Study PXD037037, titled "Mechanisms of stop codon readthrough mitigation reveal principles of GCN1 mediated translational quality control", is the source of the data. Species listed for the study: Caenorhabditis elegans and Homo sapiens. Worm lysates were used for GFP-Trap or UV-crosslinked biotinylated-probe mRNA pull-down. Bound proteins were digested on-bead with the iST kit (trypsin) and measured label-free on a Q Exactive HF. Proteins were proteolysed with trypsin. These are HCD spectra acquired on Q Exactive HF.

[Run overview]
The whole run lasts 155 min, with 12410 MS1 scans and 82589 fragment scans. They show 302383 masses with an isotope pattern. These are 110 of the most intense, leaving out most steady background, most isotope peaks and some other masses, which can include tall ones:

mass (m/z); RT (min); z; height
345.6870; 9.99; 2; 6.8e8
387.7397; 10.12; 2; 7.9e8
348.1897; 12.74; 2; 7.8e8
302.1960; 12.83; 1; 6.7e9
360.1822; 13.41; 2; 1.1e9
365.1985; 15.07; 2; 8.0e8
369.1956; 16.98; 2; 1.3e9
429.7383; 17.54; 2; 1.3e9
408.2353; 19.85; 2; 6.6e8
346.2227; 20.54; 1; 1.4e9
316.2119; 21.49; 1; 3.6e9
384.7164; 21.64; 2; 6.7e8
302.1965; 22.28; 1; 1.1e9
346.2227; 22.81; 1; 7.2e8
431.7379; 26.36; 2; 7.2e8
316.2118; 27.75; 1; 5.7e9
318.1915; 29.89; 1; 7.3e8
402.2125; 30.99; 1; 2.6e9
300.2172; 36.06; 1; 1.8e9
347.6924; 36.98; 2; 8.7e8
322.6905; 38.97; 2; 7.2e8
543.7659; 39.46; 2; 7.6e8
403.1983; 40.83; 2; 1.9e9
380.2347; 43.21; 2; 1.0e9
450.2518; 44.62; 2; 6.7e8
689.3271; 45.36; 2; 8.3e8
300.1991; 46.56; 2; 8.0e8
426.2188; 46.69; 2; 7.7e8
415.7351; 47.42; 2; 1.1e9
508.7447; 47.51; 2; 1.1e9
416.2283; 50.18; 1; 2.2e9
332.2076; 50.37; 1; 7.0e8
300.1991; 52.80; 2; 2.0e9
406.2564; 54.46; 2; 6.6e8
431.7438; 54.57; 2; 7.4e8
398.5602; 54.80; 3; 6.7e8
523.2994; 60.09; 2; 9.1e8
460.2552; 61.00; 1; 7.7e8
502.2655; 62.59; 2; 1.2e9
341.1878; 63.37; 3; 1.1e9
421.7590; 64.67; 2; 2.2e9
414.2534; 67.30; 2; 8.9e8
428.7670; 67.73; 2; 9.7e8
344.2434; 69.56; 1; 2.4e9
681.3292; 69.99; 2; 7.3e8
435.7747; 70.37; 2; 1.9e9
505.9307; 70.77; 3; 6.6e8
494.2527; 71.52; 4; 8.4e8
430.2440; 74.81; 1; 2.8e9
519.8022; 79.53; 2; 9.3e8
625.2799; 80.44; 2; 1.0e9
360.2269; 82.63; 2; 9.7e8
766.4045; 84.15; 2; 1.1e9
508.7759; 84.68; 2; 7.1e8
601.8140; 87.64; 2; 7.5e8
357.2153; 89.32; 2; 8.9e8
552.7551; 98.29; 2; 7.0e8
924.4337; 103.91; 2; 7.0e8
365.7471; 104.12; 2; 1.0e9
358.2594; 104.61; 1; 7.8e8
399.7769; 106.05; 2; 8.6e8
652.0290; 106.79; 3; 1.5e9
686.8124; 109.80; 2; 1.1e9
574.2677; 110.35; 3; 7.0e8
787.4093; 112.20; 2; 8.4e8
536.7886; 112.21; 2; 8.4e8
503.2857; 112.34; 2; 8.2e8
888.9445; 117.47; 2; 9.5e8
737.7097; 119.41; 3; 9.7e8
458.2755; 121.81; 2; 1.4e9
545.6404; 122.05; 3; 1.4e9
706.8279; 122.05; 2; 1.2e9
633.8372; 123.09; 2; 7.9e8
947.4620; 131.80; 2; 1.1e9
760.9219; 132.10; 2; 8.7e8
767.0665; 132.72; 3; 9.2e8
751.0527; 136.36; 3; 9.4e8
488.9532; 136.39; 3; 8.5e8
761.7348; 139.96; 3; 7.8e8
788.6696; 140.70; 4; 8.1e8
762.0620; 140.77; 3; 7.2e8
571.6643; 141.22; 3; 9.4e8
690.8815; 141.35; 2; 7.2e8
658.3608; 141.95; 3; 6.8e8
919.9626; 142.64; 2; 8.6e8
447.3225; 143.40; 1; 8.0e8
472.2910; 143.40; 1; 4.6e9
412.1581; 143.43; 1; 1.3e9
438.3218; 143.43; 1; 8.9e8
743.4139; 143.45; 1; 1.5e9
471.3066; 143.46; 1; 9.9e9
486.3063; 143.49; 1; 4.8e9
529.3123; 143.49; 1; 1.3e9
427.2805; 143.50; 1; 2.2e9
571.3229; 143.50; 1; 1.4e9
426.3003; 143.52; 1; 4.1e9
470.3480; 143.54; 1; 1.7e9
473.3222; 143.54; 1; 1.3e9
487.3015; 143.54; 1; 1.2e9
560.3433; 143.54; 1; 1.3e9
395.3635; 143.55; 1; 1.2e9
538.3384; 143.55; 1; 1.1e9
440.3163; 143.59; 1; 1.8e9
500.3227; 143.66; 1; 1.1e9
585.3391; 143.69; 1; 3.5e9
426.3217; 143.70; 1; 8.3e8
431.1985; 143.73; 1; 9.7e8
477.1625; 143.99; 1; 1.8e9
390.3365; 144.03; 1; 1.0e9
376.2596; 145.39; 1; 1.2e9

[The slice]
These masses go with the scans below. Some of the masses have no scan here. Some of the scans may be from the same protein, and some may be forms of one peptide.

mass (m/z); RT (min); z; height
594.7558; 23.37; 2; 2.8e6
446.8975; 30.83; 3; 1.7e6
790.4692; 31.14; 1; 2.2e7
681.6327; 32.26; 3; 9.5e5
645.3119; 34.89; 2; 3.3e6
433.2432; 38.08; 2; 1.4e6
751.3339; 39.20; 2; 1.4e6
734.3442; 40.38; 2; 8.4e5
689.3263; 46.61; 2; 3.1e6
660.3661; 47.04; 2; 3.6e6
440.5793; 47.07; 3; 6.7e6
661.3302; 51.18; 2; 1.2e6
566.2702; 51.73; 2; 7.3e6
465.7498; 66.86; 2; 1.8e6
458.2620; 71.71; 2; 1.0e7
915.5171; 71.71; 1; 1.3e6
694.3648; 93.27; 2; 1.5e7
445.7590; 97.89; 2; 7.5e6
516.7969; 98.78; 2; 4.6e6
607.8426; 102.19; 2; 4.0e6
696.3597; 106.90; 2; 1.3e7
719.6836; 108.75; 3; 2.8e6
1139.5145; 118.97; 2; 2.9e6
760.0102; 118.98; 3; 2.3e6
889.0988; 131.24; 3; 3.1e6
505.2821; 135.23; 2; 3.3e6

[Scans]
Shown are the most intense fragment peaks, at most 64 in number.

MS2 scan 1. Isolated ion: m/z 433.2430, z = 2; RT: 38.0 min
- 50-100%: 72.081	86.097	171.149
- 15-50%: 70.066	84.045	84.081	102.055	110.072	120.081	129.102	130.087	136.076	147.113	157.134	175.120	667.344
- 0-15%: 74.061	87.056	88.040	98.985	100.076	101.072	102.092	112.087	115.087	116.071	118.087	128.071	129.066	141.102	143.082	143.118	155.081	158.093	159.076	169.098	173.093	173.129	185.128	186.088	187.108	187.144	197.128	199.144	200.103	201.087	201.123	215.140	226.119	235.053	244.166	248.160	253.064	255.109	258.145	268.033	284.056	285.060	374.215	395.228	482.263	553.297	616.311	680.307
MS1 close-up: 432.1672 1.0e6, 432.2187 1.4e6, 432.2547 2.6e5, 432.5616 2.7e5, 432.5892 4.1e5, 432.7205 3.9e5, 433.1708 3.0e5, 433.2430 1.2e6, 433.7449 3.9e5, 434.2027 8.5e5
Peptide candidates:
- VVNASFTK [secure, 99%]
Ion assignments: y1 147.113 | y2 248.160 | y3 395.228 | y4 482.263 | y5 553.297 | y6 667.344 | b2 199.144 | y1-H2O 129.102 | y1-NH3 130.087 | a2 171.149 | immonium V 72.081 | immonium T 74.061 | immonium K-NH3 84.081 | immonium N 87.056 | immonium F 120.081

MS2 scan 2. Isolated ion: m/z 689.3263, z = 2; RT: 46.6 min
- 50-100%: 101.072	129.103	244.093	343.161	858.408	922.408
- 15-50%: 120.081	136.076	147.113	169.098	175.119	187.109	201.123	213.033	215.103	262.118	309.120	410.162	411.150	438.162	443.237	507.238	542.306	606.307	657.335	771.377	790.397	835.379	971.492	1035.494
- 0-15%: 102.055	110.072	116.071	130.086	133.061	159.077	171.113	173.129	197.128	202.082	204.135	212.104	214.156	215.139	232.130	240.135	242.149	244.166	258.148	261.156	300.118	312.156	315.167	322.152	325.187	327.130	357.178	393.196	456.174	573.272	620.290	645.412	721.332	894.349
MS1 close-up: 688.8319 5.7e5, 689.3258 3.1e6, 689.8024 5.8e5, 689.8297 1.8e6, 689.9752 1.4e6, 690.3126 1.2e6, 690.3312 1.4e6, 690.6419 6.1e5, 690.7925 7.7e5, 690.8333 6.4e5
Peptide candidates:
- EGGTEIAVTEENK isolated at M+1 [probable, 90%]
Ion assignments: y1 147.113 | y2 261.156 | y5 620.290 | y7 790.397 | b3 244.093 | y1-H2O 129.103 | y1-NH3 130.086 | y8-H2O^2 443.237 | b4-H2O 327.130 | b5-H2O 456.174 | a1 102.055 | a2 159.077

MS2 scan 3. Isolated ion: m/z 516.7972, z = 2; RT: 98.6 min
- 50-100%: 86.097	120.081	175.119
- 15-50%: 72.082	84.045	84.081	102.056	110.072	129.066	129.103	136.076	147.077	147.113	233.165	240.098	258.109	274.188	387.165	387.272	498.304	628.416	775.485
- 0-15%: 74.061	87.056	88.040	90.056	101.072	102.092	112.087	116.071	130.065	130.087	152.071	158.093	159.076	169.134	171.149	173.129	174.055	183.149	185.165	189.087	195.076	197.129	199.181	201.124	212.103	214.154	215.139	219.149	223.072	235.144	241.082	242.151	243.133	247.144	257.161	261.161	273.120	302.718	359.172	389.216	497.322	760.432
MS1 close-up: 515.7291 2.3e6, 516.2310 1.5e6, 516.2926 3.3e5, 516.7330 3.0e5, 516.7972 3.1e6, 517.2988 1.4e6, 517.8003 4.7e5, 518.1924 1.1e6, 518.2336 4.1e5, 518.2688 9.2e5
Peptide candidates:
- EQFIQIVR [secure, 98%]
Ion assignments: y1 175.119 | y2 274.188 | y3 387.272 | y5 628.416 | y6 775.485 | b2 258.109 | y1-NH3 158.093 | y2-NH3 257.161 | y4-H2O 497.322 | y4-NH3 498.304 | b2-H2O 240.098 | b2-NH3 241.082 | b3-H2O 387.165 | a1 102.056 | internal-IQ-CO 214.154 | internal-FI-CO 233.165 | internal-IQ 242.151 | internal-FI 261.161 | internal-QFI 389.216 | immonium V 72.082 | immonium E-H2O 84.045 | immonium L/I 86.097 | immonium Q 101.072 | immonium R-NH3 112.087 | immonium F 120.081

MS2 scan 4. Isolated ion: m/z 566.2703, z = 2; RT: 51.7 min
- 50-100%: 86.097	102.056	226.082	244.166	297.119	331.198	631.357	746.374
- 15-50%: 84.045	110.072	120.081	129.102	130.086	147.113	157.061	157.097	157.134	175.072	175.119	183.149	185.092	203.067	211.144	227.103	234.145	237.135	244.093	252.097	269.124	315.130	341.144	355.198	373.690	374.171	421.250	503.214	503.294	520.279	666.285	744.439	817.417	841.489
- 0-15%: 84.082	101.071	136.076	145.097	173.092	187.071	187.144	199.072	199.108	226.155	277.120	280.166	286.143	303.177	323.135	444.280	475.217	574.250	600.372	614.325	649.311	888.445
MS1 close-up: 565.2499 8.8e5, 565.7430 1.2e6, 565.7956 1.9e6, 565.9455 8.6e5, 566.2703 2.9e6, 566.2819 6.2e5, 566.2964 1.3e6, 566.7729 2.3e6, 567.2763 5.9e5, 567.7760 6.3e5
Peptide candidates:
- ENAAPEFEPK [secure, 99%]
Ion assignments: y1 147.113 | y2 244.166 | y4 520.279 | y6 746.374 | y6^2 373.690 | y7 817.417 | y8 888.445 | b2 244.093 | b3 315.130 | y1-H2O 129.102 | y1-NH3 130.086 | y2-H2O 226.155 | y3-H2O 355.198 | b2-H2O 226.082 | b3-H2O 297.119 | a1 102.056 | internal-PEF 374.171 | internal-PEFE 503.214 | immonium E-H2O 84.045 | immonium K-NH3 84.082 | immonium F 120.081
Probably co-isolated: VHENGEETAEGVIPSK [z=3] - y2 234.145 | b2 237.135 | y3 331.198 | y4 444.280 | y6 600.372 | b6 666.285

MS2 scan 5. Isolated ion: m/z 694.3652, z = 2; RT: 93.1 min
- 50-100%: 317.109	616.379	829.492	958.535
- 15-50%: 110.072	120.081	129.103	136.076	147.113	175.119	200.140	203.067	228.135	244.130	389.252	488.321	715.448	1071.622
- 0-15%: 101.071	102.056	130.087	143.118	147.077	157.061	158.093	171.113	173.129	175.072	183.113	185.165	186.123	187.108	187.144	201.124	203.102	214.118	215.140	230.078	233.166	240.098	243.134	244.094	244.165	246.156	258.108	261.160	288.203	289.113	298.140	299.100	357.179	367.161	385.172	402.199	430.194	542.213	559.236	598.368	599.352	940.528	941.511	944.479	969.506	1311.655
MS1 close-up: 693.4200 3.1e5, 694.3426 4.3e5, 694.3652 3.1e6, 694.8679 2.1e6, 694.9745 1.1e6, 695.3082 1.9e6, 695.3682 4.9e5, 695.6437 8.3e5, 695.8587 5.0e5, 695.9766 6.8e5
Peptide candidates:
- SDNLENVQVTLR [secure, 99%]
Ion assignments: y1 175.119 | y2 288.203 | y3 389.252 | y4 488.321 | y5 616.379 | y6 715.448 | y7 829.492 | y8 958.535 | y9 1071.622 | b2 203.067 | b3 317.109 | b4 430.194 | b5 559.236 | y1-NH3 158.093 | y5-H2O 598.368 | y5-NH3 599.352 | y8-H2O 940.528 | y8-NH3 941.511 | b3-H2O 299.100 | b5-NH3 542.213 | a2 175.072 | a3 289.113 | a4 402.199 | internal-VT-CO 173.129 | internal-VT-H2O 183.113 | internal-NV-CO 186.123 | internal-TL-CO 187.144 | internal-NL-CO 200.140 | internal-VT 201.124 | internal-NV 214.118 | internal-TL 215.140 | internal-NL 228.135 | internal-DN 230.078 | internal-LE 243.134 | internal-EN 244.094 | internal-NLE 357.179 | immonium Q 101.071 | immonium E 102.056

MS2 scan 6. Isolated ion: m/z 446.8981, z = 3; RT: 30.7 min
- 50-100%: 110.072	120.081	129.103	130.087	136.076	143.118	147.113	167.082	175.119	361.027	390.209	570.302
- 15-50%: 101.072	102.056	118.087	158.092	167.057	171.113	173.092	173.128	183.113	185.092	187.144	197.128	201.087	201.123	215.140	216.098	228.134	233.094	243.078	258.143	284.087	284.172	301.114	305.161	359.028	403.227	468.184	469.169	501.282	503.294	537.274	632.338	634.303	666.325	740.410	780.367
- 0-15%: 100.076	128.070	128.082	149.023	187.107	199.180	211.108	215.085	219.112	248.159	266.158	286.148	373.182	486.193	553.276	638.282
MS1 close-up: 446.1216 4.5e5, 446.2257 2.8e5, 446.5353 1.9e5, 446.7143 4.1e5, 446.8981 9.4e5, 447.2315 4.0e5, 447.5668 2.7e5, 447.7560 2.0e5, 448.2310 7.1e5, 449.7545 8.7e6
Peptide candidates:
- QGDQGIGIGTQHK [secure, 99%]
Ion assignments: y1 147.113 | y2 284.172 | y5 570.302 | y7 740.410 | b3 301.114 | b5 486.193 | y1-H2O 129.103 | y1-NH3 130.087 | y5-NH3 553.276 | b3-NH3 284.087 | b5-H2O 468.184 | b5-NH3 469.169 | b7-H2O 638.282 | a1 101.072 | a2 158.092 | internal-GIG 228.134 | immonium H 110.072

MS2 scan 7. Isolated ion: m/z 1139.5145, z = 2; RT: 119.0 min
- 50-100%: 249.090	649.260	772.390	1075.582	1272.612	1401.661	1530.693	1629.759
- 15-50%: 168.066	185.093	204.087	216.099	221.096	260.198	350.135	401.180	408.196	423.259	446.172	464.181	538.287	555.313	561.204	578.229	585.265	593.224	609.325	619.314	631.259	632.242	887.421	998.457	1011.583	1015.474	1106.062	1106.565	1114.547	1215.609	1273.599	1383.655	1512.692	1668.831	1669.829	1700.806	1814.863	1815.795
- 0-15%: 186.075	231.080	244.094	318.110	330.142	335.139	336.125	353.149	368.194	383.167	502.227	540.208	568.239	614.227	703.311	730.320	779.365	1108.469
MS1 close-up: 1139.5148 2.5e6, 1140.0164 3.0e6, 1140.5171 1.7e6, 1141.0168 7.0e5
Peptide candidates:
- M[Oxidation]TSQNAVEEGTVQDYADYLK [secure, 99%]
Ion assignments: y2 260.198 | y3 423.259 | y4 538.287 | y5 609.325 | y6 772.390 | y7 887.421 | y8 1015.474 | y9 1114.547 | y10 1215.609 | y11 1272.612 | y12 1401.661 | y13 1530.693 | y14 1629.759 | y15 1700.806 | y16 1814.863 | b2 249.090 | b3 336.125 | b4 464.181 | b5 578.229 | b6 649.260 | y8-NH3 998.457 | y12-H2O 1383.655 | y13-H2O 1512.692 | b2-CH4SO 185.093 | b2-H2O 231.080 | b3-H2O 318.110 | b4-H2O 446.172 | b5-NH3 561.204 | b6-CH4SO 585.265 | b6-H2O 631.259 | b6-NH3 632.242 | b7-H2O 730.320 | a2 221.096 | internal-SQ 216.099 | internal-QD 244.094 | internal-SQN 330.142 | internal-DYA 350.135 | internal-SQNA 401.180

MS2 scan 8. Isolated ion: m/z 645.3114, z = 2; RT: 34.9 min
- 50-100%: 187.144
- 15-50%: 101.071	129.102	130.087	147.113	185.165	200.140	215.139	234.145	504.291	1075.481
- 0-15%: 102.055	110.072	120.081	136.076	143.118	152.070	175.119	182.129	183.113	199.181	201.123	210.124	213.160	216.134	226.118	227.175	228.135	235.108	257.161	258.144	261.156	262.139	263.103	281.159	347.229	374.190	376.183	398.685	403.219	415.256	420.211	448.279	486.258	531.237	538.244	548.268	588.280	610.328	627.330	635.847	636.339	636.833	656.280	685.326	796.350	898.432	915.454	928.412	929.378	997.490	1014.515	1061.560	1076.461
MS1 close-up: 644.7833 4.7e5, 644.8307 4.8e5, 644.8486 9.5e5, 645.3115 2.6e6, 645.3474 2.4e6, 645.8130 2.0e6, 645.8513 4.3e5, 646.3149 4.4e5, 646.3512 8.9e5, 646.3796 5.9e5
Peptide candidates:
- TIFDQHQGTDK [secure, 99%]
Ion assignments: y1 147.113 | y2 262.139 | y4 420.211 | y5 548.268 | y6 685.326 | y8 928.412 | y9 1075.481 | y9^2 538.244 | b2 215.139 | y1-H2O 129.102 | y1-NH3 130.087 | y5-NH3 531.237 | y7-NH3^2 398.685 | a2 187.144 | immonium Q 101.071 | immonium H 110.072 | immonium F 120.081

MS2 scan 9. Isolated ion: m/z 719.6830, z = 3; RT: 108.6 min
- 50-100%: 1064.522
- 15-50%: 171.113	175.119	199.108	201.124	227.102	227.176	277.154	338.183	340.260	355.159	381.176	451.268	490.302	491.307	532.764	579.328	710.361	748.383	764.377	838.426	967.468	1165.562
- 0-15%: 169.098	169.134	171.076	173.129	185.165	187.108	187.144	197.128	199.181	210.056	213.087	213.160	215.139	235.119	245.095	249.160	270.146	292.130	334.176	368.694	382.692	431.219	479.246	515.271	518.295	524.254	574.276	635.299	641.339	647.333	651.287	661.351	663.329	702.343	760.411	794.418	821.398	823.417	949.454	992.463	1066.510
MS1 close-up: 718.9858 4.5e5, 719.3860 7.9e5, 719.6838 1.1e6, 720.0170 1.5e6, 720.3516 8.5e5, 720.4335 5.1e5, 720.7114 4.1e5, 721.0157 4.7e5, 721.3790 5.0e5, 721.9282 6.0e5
Peptide candidates:
- TPAPHM[Oxidation]IPMTPEQMQIYR [probable, 95%]
- TPAPHMIPM[Oxidation]TPEQMQIYR [outside chance, 5%]
Localization is not certain.
Ion assignments (first sequence): y1 175.119 | y2 338.183 | y3 451.268 | y4 579.328 | y5 710.361 | y6 838.426 | y7 967.468 | y8 1064.522 | y8^2 532.764 | y9 1165.562 | b2 199.108 | b3 270.146 | b6 651.287 | b7 764.377 | b7^2 382.692 | b8^2 431.219 | b9 992.463 | y6-NH3 821.398 | y7-H2O 949.454 | y8-NH3^2 524.254 | a2 171.113 | internal-PA 169.098 | internal-PE 227.102 | internal-PH 235.119 | internal-IY-CO 249.160 | internal-IY 277.154 | internal-PEQ 355.159 | internal-PAPHM[Oxidation]I 663.329

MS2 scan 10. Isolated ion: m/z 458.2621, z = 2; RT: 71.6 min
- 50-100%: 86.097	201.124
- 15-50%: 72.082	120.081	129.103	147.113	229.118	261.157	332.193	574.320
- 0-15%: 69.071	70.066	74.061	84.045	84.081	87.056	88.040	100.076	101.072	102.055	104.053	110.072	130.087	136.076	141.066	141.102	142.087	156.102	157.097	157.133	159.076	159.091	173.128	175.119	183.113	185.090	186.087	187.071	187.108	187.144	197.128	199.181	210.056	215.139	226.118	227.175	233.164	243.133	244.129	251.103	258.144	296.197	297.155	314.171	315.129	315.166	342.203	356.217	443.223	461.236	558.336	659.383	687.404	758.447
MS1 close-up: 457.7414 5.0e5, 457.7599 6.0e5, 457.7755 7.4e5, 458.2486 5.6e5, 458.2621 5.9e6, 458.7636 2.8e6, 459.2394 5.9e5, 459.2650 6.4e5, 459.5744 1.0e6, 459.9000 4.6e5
Peptide candidates:
- DLILEANK [secure, 99%]
Ion assignments: y1 147.113 | y2 261.157 | y3 332.193 | y4 461.236 | y5 574.320 | y6 687.404 | b2 229.118 | b3 342.203 | y1-H2O 129.103 | y1-NH3 130.087 | y2-NH3 244.129 | y3-NH3 315.166 | y4-H2O 443.223 | a1 88.040 | a2 201.124 | internal-AN 186.087 | internal-LI-CO 199.181 | internal-LE-CO 215.139 | internal-LI 227.175 | internal-LE 243.133 | internal-LEA 314.171 | internal-EAN 315.129 | internal-ILE 356.217 | immonium E-H2O 84.045 | immonium K-NH3 84.081 | immonium L/I 86.097 | immonium N 87.056 | immonium E 102.055

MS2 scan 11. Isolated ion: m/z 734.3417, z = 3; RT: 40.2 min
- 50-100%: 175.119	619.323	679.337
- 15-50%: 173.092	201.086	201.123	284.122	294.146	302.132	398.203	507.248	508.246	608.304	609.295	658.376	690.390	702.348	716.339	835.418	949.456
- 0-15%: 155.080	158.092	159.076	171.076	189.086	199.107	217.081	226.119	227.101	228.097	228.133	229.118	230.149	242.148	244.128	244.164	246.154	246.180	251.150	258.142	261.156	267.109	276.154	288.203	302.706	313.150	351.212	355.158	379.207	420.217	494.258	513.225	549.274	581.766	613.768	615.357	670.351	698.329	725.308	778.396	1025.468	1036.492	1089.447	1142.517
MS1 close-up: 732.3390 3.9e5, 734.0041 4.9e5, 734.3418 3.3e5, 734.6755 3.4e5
Peptide candidates:
- AETAASASSEASTSNGVATSSSAR isolated at M+1 [secure, 99%]
Ion assignments: y1 175.119 | y2 246.154 | y4 420.217 | y5 507.248 | y6 608.304 | y7 679.337 | y8 778.396 | y9 835.418 | y10 949.456 | y11 1036.492 | b2 201.086 | b3 302.132 | y1-NH3 158.092 | b3-H2O 284.122 | b4-H2O 355.158 | b6-H2O 513.225 | a2 173.092 | internal-TAA-H2O 226.119 | internal-GVA 228.133 | internal-TAA 244.128 | y5+i 508.246

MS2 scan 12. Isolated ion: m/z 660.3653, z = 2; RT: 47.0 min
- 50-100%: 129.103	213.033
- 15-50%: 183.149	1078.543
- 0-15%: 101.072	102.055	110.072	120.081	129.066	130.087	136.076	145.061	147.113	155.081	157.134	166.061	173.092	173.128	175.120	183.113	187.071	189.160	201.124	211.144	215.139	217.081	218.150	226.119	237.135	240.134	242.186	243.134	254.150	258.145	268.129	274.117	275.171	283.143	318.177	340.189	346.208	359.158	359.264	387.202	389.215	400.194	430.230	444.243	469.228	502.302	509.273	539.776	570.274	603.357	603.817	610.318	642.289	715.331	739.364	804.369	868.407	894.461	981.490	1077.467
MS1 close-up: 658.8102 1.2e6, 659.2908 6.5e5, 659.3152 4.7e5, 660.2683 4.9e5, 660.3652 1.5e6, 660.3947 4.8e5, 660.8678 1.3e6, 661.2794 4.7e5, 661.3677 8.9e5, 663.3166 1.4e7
Peptide candidates:
- LKPIEETYAQK [secure, 99%]
Ion assignments: y1 147.113 | y2 275.171 | y3 346.208 | y4 509.273 | y5 610.318 | y6 739.364 | y7 868.407 | y8 981.490 | y9 1078.543 | y9^2 539.776 | y10^2 603.817 | b2 242.186 | y1-H2O 129.103 | y1-NH3 130.087 | y2-NH3 258.145 | internal-PIE 340.189 | internal-PIEE 469.228 | internal-PIEET 570.274 | immonium Q 101.072 | immonium E 102.055 | immonium Y 136.076

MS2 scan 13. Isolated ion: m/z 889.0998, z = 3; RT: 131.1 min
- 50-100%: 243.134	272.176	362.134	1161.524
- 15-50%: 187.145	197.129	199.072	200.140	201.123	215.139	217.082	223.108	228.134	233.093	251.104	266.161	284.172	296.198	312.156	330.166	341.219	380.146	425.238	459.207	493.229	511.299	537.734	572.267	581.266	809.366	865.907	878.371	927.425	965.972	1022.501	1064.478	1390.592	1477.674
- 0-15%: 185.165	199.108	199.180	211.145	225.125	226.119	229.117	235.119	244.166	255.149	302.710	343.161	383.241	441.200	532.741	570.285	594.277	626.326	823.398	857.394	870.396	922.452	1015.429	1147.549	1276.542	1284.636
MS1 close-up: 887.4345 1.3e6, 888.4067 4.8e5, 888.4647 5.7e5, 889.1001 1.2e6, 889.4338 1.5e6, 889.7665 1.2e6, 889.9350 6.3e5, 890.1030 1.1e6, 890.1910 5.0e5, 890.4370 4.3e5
Peptide candidates:
- YSELELSILNINDPHGEDDGAVHK [secure, 99%]
Ion assignments: y2 284.172 | y3 383.241 | y5 511.299 | y6 626.326 | y8 870.396 | y9 927.425 | y10 1064.478 | y10^2 532.741 | y11 1161.524 | y11^2 581.266 | y12 1276.542 | y13 1390.592 | y15^2 809.366 | y16^2 865.907 | y17^2 922.452 | y18^2 965.972 | y19^2 1022.501 | b2 251.104 | b3 380.146 | b4 493.229 | y2-H2O 266.161 | y11-H2O^2 572.267 | y16-NH3^2 857.394 | b2-H2O 233.093 | b3-H2O 362.134 | a2 223.108 | internal-SE-H2O 199.072 | internal-LN-CO 200.140 | internal-LS 201.123 | internal-EL-CO 215.139 | internal-SE 217.082 | internal-EL-H2O 225.125 | internal-LN 228.134 | internal-PH 235.119 | internal-EL 243.134 | internal-SEL-H2O 312.156 | internal-SEL 330.166 | internal-ILN 341.219 | internal-IND 343.161 | internal-SELE 459.207

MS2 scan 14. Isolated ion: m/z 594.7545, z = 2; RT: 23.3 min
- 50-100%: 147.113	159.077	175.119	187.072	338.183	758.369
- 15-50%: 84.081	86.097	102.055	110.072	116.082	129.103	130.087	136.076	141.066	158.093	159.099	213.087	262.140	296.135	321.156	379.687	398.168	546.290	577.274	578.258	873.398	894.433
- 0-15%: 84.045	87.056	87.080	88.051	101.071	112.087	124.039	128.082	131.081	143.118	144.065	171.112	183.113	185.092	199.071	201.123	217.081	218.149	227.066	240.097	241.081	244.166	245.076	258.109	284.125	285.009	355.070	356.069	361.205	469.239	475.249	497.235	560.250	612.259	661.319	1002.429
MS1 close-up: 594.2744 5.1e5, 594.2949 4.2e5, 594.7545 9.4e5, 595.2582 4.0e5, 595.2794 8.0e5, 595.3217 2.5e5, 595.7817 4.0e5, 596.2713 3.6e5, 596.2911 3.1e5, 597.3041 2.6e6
Peptide candidates:
- GEEDPDANVDK [secure, 99%]
Ion assignments: y1 147.113 | y2 262.140 | y3 361.205 | y4 475.249 | y5 546.290 | y6 661.319 | y7 758.369 | y7^2 379.687 | y8 873.398 | y9 1002.429 | b2 187.072 | y1-H2O 129.103 | y1-NH3 130.087 | a2 159.077 | internal-PDA 284.125 | internal-PDAN 398.168 | internal-PDANV 497.235 | internal-PDANVD 612.259 | immonium E-H2O 84.045 | immonium K-NH3 84.081 | immonium N 87.056 | immonium E 102.055

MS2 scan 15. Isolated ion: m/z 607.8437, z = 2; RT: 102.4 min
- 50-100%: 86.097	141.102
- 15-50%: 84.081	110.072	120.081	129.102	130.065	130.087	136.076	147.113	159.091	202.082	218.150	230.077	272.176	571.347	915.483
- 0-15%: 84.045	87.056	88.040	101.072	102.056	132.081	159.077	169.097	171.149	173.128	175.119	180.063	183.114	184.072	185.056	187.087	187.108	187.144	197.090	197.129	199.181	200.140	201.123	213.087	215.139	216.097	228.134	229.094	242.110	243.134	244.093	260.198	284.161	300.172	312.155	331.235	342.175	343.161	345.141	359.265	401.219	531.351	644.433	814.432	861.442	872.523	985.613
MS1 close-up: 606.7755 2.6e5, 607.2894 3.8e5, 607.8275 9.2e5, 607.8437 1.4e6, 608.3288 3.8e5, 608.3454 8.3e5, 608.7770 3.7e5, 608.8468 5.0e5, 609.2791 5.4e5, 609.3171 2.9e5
Peptide candidates:
- NDINNISLLAK [secure, 99%]
Ion assignments: y1 147.113 | y2 218.150 | y3 331.235 | y5 531.351 | y6 644.433 | y8 872.523 | y9 985.613 | b2 230.077 | b3 343.161 | y1-H2O 129.102 | y1-NH3 130.087 | y2-H2O 200.140 | y2-NH3 201.123 | a1 87.056 | a2 202.082 | internal-INN 342.175 | immonium K-NH3 84.081 | immonium L/I 86.097 | immonium D 88.040
Probably co-isolated: LWTNEPDVLK [z=2] - y2 260.198 | b2 300.172 | y3 359.265 | b3 401.219 | y5 571.347 | y7 814.432 | y8 915.483

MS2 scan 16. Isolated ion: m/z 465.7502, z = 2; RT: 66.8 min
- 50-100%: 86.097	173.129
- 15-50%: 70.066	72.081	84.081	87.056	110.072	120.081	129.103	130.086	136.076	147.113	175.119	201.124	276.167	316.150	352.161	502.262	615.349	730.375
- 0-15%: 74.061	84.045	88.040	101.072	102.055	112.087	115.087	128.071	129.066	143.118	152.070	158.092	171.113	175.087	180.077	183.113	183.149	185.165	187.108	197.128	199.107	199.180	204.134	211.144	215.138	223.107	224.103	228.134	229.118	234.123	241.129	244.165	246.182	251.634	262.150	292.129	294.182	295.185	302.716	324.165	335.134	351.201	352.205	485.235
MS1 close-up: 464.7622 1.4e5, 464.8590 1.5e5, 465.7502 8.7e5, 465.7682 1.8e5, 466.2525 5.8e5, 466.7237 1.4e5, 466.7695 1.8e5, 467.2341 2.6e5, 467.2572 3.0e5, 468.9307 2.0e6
Peptide candidates:
- SLDLPETR [secure, 98%]
Ion assignments: y1 175.119 | y2 276.167 | y4 502.262 | y4^2 251.634 | y5 615.349 | y6 730.375 | b2 201.124 | b3 316.150 | y1-NH3 158.092 | y4-NH3 485.235 | b2-H2O 183.113 | a2 173.129 | internal-LP-CO 183.149 | internal-LP 211.144 | internal-LD 229.118 | immonium P 70.066 | immonium T 74.061 | immonium E-H2O 84.045 | immonium L/I 86.097 | immonium D 88.040 | immonium E 102.055 | immonium R-NH3 112.087

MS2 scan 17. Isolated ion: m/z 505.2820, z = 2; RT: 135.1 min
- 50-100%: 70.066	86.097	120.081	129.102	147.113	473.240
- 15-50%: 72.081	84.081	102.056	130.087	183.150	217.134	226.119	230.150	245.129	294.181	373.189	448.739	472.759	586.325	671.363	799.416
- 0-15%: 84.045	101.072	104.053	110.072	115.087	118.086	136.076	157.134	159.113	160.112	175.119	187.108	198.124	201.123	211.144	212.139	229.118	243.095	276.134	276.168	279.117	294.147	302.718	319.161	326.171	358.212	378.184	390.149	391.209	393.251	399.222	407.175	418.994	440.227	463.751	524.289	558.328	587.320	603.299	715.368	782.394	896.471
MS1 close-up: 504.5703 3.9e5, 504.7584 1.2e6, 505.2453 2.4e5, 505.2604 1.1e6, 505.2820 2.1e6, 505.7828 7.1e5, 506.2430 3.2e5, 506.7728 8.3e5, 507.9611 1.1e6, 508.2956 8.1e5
Peptide candidates:
- LPQFMVFK [secure, 99%]
Ion assignments: y1 147.113 | y2 294.181 | y3 393.251 | y4 524.289 | y5 671.363 | y6 799.416 | y7 896.471 | y7^2 448.739 | b2 211.144 | y1-H2O 129.102 | y1-NH3 130.087 | y2-H2O 276.168 | y6-NH3 782.394 | y7-NH3^2 440.227 | a2 183.150 | internal-PQ-CO 198.124 | internal-PQ 226.119 | internal-QF 276.134 | internal-FM 279.117 | internal-PQF 373.189 | internal-FMV 378.184 | internal-QFM 407.175 | internal-PQFMV 603.299 | immonium P 70.066 | immonium V 72.081 | immonium Q-NH3 84.045 | immonium K-NH3 84.081 | immonium L/I 86.097 | immonium Q 101.072 | immonium M 104.053 | immonium F 120.081

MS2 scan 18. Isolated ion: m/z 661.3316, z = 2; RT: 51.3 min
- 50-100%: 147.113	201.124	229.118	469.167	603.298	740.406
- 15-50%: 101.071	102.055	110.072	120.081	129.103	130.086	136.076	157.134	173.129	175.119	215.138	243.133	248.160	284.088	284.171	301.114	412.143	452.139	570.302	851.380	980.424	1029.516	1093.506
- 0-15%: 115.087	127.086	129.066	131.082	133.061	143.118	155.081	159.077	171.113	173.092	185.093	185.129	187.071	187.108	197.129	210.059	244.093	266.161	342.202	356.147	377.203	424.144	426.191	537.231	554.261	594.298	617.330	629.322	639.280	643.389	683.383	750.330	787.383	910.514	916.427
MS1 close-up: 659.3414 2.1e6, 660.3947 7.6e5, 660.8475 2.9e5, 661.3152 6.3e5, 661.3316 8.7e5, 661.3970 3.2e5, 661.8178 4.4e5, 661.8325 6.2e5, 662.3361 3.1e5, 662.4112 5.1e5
Relative to scan 6, this peptide measures about 17.02 Da lighter. Shared peaks include scan 6's y1, y2, y5 and y7. Moved by the same mass: that scan's b3 to 284.088, b5 to 469.167.
Peptide candidates:
- [Gln->pyro-Glu]-QGDQGIGIGTQHK [secure, 99%]
Ion assignments: y1 147.113 | y2 284.171 | y5 570.302 | y6 683.383 | y6^2 342.202 | y7 740.406 | y9 910.514 | b3 284.088 | b4 412.143 | b5 469.167 | b7 639.280 | y1-H2O 129.103 | y1-NH3 130.086 | y2-H2O 266.161 | b5-NH3 452.139 | internal-GDQ 301.114 | immonium Q 101.071 | immonium H 110.072

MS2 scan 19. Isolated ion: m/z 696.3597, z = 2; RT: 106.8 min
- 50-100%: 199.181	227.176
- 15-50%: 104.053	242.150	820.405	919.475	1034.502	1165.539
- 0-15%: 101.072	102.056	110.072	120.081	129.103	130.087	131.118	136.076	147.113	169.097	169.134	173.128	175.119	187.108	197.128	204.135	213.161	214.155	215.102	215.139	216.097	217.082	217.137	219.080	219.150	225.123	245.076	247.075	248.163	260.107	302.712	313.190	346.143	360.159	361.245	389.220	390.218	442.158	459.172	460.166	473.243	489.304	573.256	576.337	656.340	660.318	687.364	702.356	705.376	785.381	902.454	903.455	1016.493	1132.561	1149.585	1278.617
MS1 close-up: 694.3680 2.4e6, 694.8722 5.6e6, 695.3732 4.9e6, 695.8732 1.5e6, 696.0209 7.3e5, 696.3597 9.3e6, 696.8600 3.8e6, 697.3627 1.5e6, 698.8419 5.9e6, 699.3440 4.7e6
Peptide candidates:
- LLMDVDESQLTK [secure, 99%]
Ion assignments: y1 147.113 | y2 248.163 | y3 361.245 | y4 489.304 | y5 576.337 | y6 705.376 | y7 820.405 | y8 919.475 | y9 1034.502 | y10 1165.539 | y11 1278.617 | b2 227.176 | b4 473.243 | y1-H2O 129.103 | y1-NH3 130.087 | y8-NH3 902.454 | y9-H2O 1016.493 | a2 199.181 | internal-DV-CO 187.108 | internal-LT-H2O 197.128 | internal-QL-CO 214.155 | internal-DV 215.102 | internal-LT 215.139 | internal-SQ 216.097 | internal-ES 217.082 | internal-MD-CO 219.080 | internal-QL 242.150 | internal-DE 245.076 | internal-MD 247.075 | internal-MDV 346.143 | internal-LMD 360.159 | internal-DVDE 459.172 | internal-DESQ 460.166 | immonium Q 101.072 | immonium E 102.056 | immonium M 104.053 | y8-NH3+i 903.455

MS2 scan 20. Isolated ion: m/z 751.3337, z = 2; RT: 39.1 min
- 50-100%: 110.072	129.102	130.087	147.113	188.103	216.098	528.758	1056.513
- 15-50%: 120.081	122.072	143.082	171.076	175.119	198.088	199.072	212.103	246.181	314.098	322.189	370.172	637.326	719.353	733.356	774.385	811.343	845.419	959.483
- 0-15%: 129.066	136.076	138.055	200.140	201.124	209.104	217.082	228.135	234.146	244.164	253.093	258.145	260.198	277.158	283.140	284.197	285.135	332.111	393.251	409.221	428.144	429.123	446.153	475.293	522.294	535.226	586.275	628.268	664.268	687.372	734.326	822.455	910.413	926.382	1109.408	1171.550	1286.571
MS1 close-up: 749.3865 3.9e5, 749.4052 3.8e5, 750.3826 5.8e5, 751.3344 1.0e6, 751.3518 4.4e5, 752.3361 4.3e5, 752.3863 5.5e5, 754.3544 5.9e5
Peptide candidates:
- NTDDPNAHDEFVK [secure, 99%]
Ion assignments: y1 147.113 | y2 246.181 | y3 393.251 | y4 522.294 | y5 637.326 | y6 774.385 | y7 845.419 | y9 1056.513 | y9^2 528.758 | y10 1171.550 | y10^2 586.275 | y11 1286.571 | b2 216.098 | b4 446.153 | b10 1109.408 | y1-H2O 129.102 | y1-NH3 130.087 | b2-H2O 198.088 | b2-NH3 199.072 | b3-NH3 314.098 | b4-H2O 428.144 | b4-NH3 429.123 | a2 188.103 | internal-AH 209.104 | internal-PN 212.103 | internal-TD 217.082 | internal-HD 253.093 | internal-PNA 283.140 | internal-TDD 332.111 | internal-PNAHD 535.226 | internal-PNAHDE 664.268 | immonium H 110.072 | immonium F 120.081

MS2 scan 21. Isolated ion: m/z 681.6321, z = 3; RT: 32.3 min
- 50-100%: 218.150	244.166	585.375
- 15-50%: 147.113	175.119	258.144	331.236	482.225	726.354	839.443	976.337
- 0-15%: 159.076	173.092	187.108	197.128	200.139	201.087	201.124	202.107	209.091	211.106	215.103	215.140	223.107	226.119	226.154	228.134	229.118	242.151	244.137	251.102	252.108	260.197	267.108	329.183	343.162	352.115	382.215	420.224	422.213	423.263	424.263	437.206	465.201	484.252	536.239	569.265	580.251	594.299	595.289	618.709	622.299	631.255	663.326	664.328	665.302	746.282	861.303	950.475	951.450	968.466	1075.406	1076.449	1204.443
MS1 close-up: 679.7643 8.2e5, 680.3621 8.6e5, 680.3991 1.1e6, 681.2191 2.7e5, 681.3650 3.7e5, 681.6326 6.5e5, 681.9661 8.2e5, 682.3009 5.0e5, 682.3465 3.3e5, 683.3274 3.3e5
Peptide candidates:
- KDEEEDDDVELNQHEAK [secure, 99%]
Ion assignments: y1 147.113 | y2 218.150 | y4 484.252 | y6 726.354 | y7 839.443 | y7^2 420.224 | y8 968.466 | b5 631.255 | b6 746.282 | b7 861.303 | b8 976.337 | b9 1075.406 | b10 1204.443 | y2-H2O 200.139 | y2-NH3 201.124 | y3-H2O 329.183 | y5-H2O 594.299 | y5-NH3 595.289 | y8-H2O 950.475 | y8-NH3 951.450 | b2-H2O 226.119 | internal-EA-CO 173.092 | internal-DV-CO 187.108 | internal-EA 201.087 | internal-VE-H2O 211.106 | internal-DV 215.103 | internal-LN 228.134 | internal-VE 229.118 | internal-HE 267.108

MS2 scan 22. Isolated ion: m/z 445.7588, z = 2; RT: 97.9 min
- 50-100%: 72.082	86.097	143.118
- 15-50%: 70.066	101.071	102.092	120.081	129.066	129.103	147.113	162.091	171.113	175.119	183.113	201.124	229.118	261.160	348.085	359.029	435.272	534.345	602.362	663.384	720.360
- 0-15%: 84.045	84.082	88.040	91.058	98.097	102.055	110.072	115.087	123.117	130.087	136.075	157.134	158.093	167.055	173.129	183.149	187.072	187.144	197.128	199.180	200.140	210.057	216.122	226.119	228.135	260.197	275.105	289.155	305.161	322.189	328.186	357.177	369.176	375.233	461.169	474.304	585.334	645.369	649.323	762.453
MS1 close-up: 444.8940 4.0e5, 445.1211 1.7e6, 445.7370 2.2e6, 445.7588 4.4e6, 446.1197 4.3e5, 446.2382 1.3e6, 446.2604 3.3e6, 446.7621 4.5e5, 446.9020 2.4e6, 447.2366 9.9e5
Peptide candidates:
- GAVEVLFR [secure, 99%]
Ion assignments: y1 175.119 | y2 322.189 | y3 435.272 | y4 534.345 | y5 663.384 | y6 762.453 | b2 129.066 | b3 228.135 | b4 357.177 | y1-NH3 158.093 | y2-NH3 305.161 | y5-H2O 645.369 | a2 101.071 | a3 200.140 | internal-AV-CO 143.118 | internal-AV 171.113 | internal-VE-CO 201.124 | internal-VE 229.118 | internal-LF 261.160 | internal-VEV 328.186 | immonium V 72.082 | immonium E-H2O 84.045 | immonium L/I 86.097 | immonium E 102.055 | immonium F 120.081

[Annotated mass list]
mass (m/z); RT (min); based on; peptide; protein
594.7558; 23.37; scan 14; GEEDPDANVDK; tgn-38
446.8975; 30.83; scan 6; QGDQGIGIGTQHK; dnj-27
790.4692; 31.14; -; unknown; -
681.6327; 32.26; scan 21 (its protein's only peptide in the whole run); KDEEEDDDVELNQHEAK; C08H9.16 (rests on one peptide)
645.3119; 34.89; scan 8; TIFDQHQGTDK; C28H8.3
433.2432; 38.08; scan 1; VVNASFTK; wwp-1
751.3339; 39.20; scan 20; NTDDPNAHDEFVK; dnj-27
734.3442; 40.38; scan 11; AETAASASSEASTSNGVATSSSAR isolated at M+1; wwp-1
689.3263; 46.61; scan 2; EGGTEIAVTEENK isolated at M+1; wwp-1
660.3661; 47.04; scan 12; LKPIEETYAQK; C28H8.3
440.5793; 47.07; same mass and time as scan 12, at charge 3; LKPIEETYAQK; C28H8.3
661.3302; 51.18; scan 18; [Gln->pyro-Glu]-QGDQGIGIGTQHK; dnj-27
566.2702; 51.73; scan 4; ENAAPEFEPK; tgn-38
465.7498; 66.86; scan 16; SLDLPETR; C28H8.3
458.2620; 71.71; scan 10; DLILEANK; C28H8.3
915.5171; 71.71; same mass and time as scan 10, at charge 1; DLILEANK; C28H8.3
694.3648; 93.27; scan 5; SDNLENVQVTLR; C28H8.3
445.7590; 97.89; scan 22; GAVEVLFR; C28H8.3
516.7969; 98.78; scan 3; EQFIQIVR; dnj-27
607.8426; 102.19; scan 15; NDINNISLLAK; wwp-1
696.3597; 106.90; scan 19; LLMDVDESQLTK; sftb-1
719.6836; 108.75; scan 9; TPAPHM[Oxidation]IPMTPEQMQIYR (site uncertain); sftb-1
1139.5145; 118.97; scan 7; M[Oxidation]TSQNAVEEGTVQDYADYLK; C28H8.3
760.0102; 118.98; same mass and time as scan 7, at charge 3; M[Oxidation]TSQNAVEEGTVQDYADYLK; C28H8.3
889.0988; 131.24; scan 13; YSELELSILNINDPHGEDDGAVHK; C28H8.3
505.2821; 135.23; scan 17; LPQFMVFK; dnj-27

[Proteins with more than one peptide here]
- Scans 1, 2, 11 and 15: 4 peptides of E3 ubiquitin-protein ligase wwp-1 (wwp-1, Q9N2Z7). These scans cover residues 36-43, 124-134, 161-184 and 613-625 of its 794 residues.
- Scans 3, 6, 17, 18 and 20: 4 peptides of DnaJ homolog subfamily C member 10 (dnj-27, Q9XWE1). These scans cover residues 52-64, 403-410 and 757-777 of its 788 residues.
- Scans 4 and 14: 2 peptides of Trans-Golgi network integral membrane protein 2 (tgn-38, G5EFW0). These scans cover residues 146-155 and 163-173 of its 324 residues.
- Scans 5, 7, 8, 10, 12, 13, 16 and 22: 8 peptides of Uncharacterized helicase C28H8.3 (C28H8.3, Q09475). These scans cover residues 488-507, 514-524, 617-624, 659-666, 680-690, 978-1001, 1295-1302 and 1534-1545 of its 1714 residues.
- Scans 9 and 19: 2 peptides of Splicing factor 3B subunit 1 domain-containing protein (sftb-1, G5EEQ8). These scans cover residues 377-394 and 496-507 of its 1322 residues.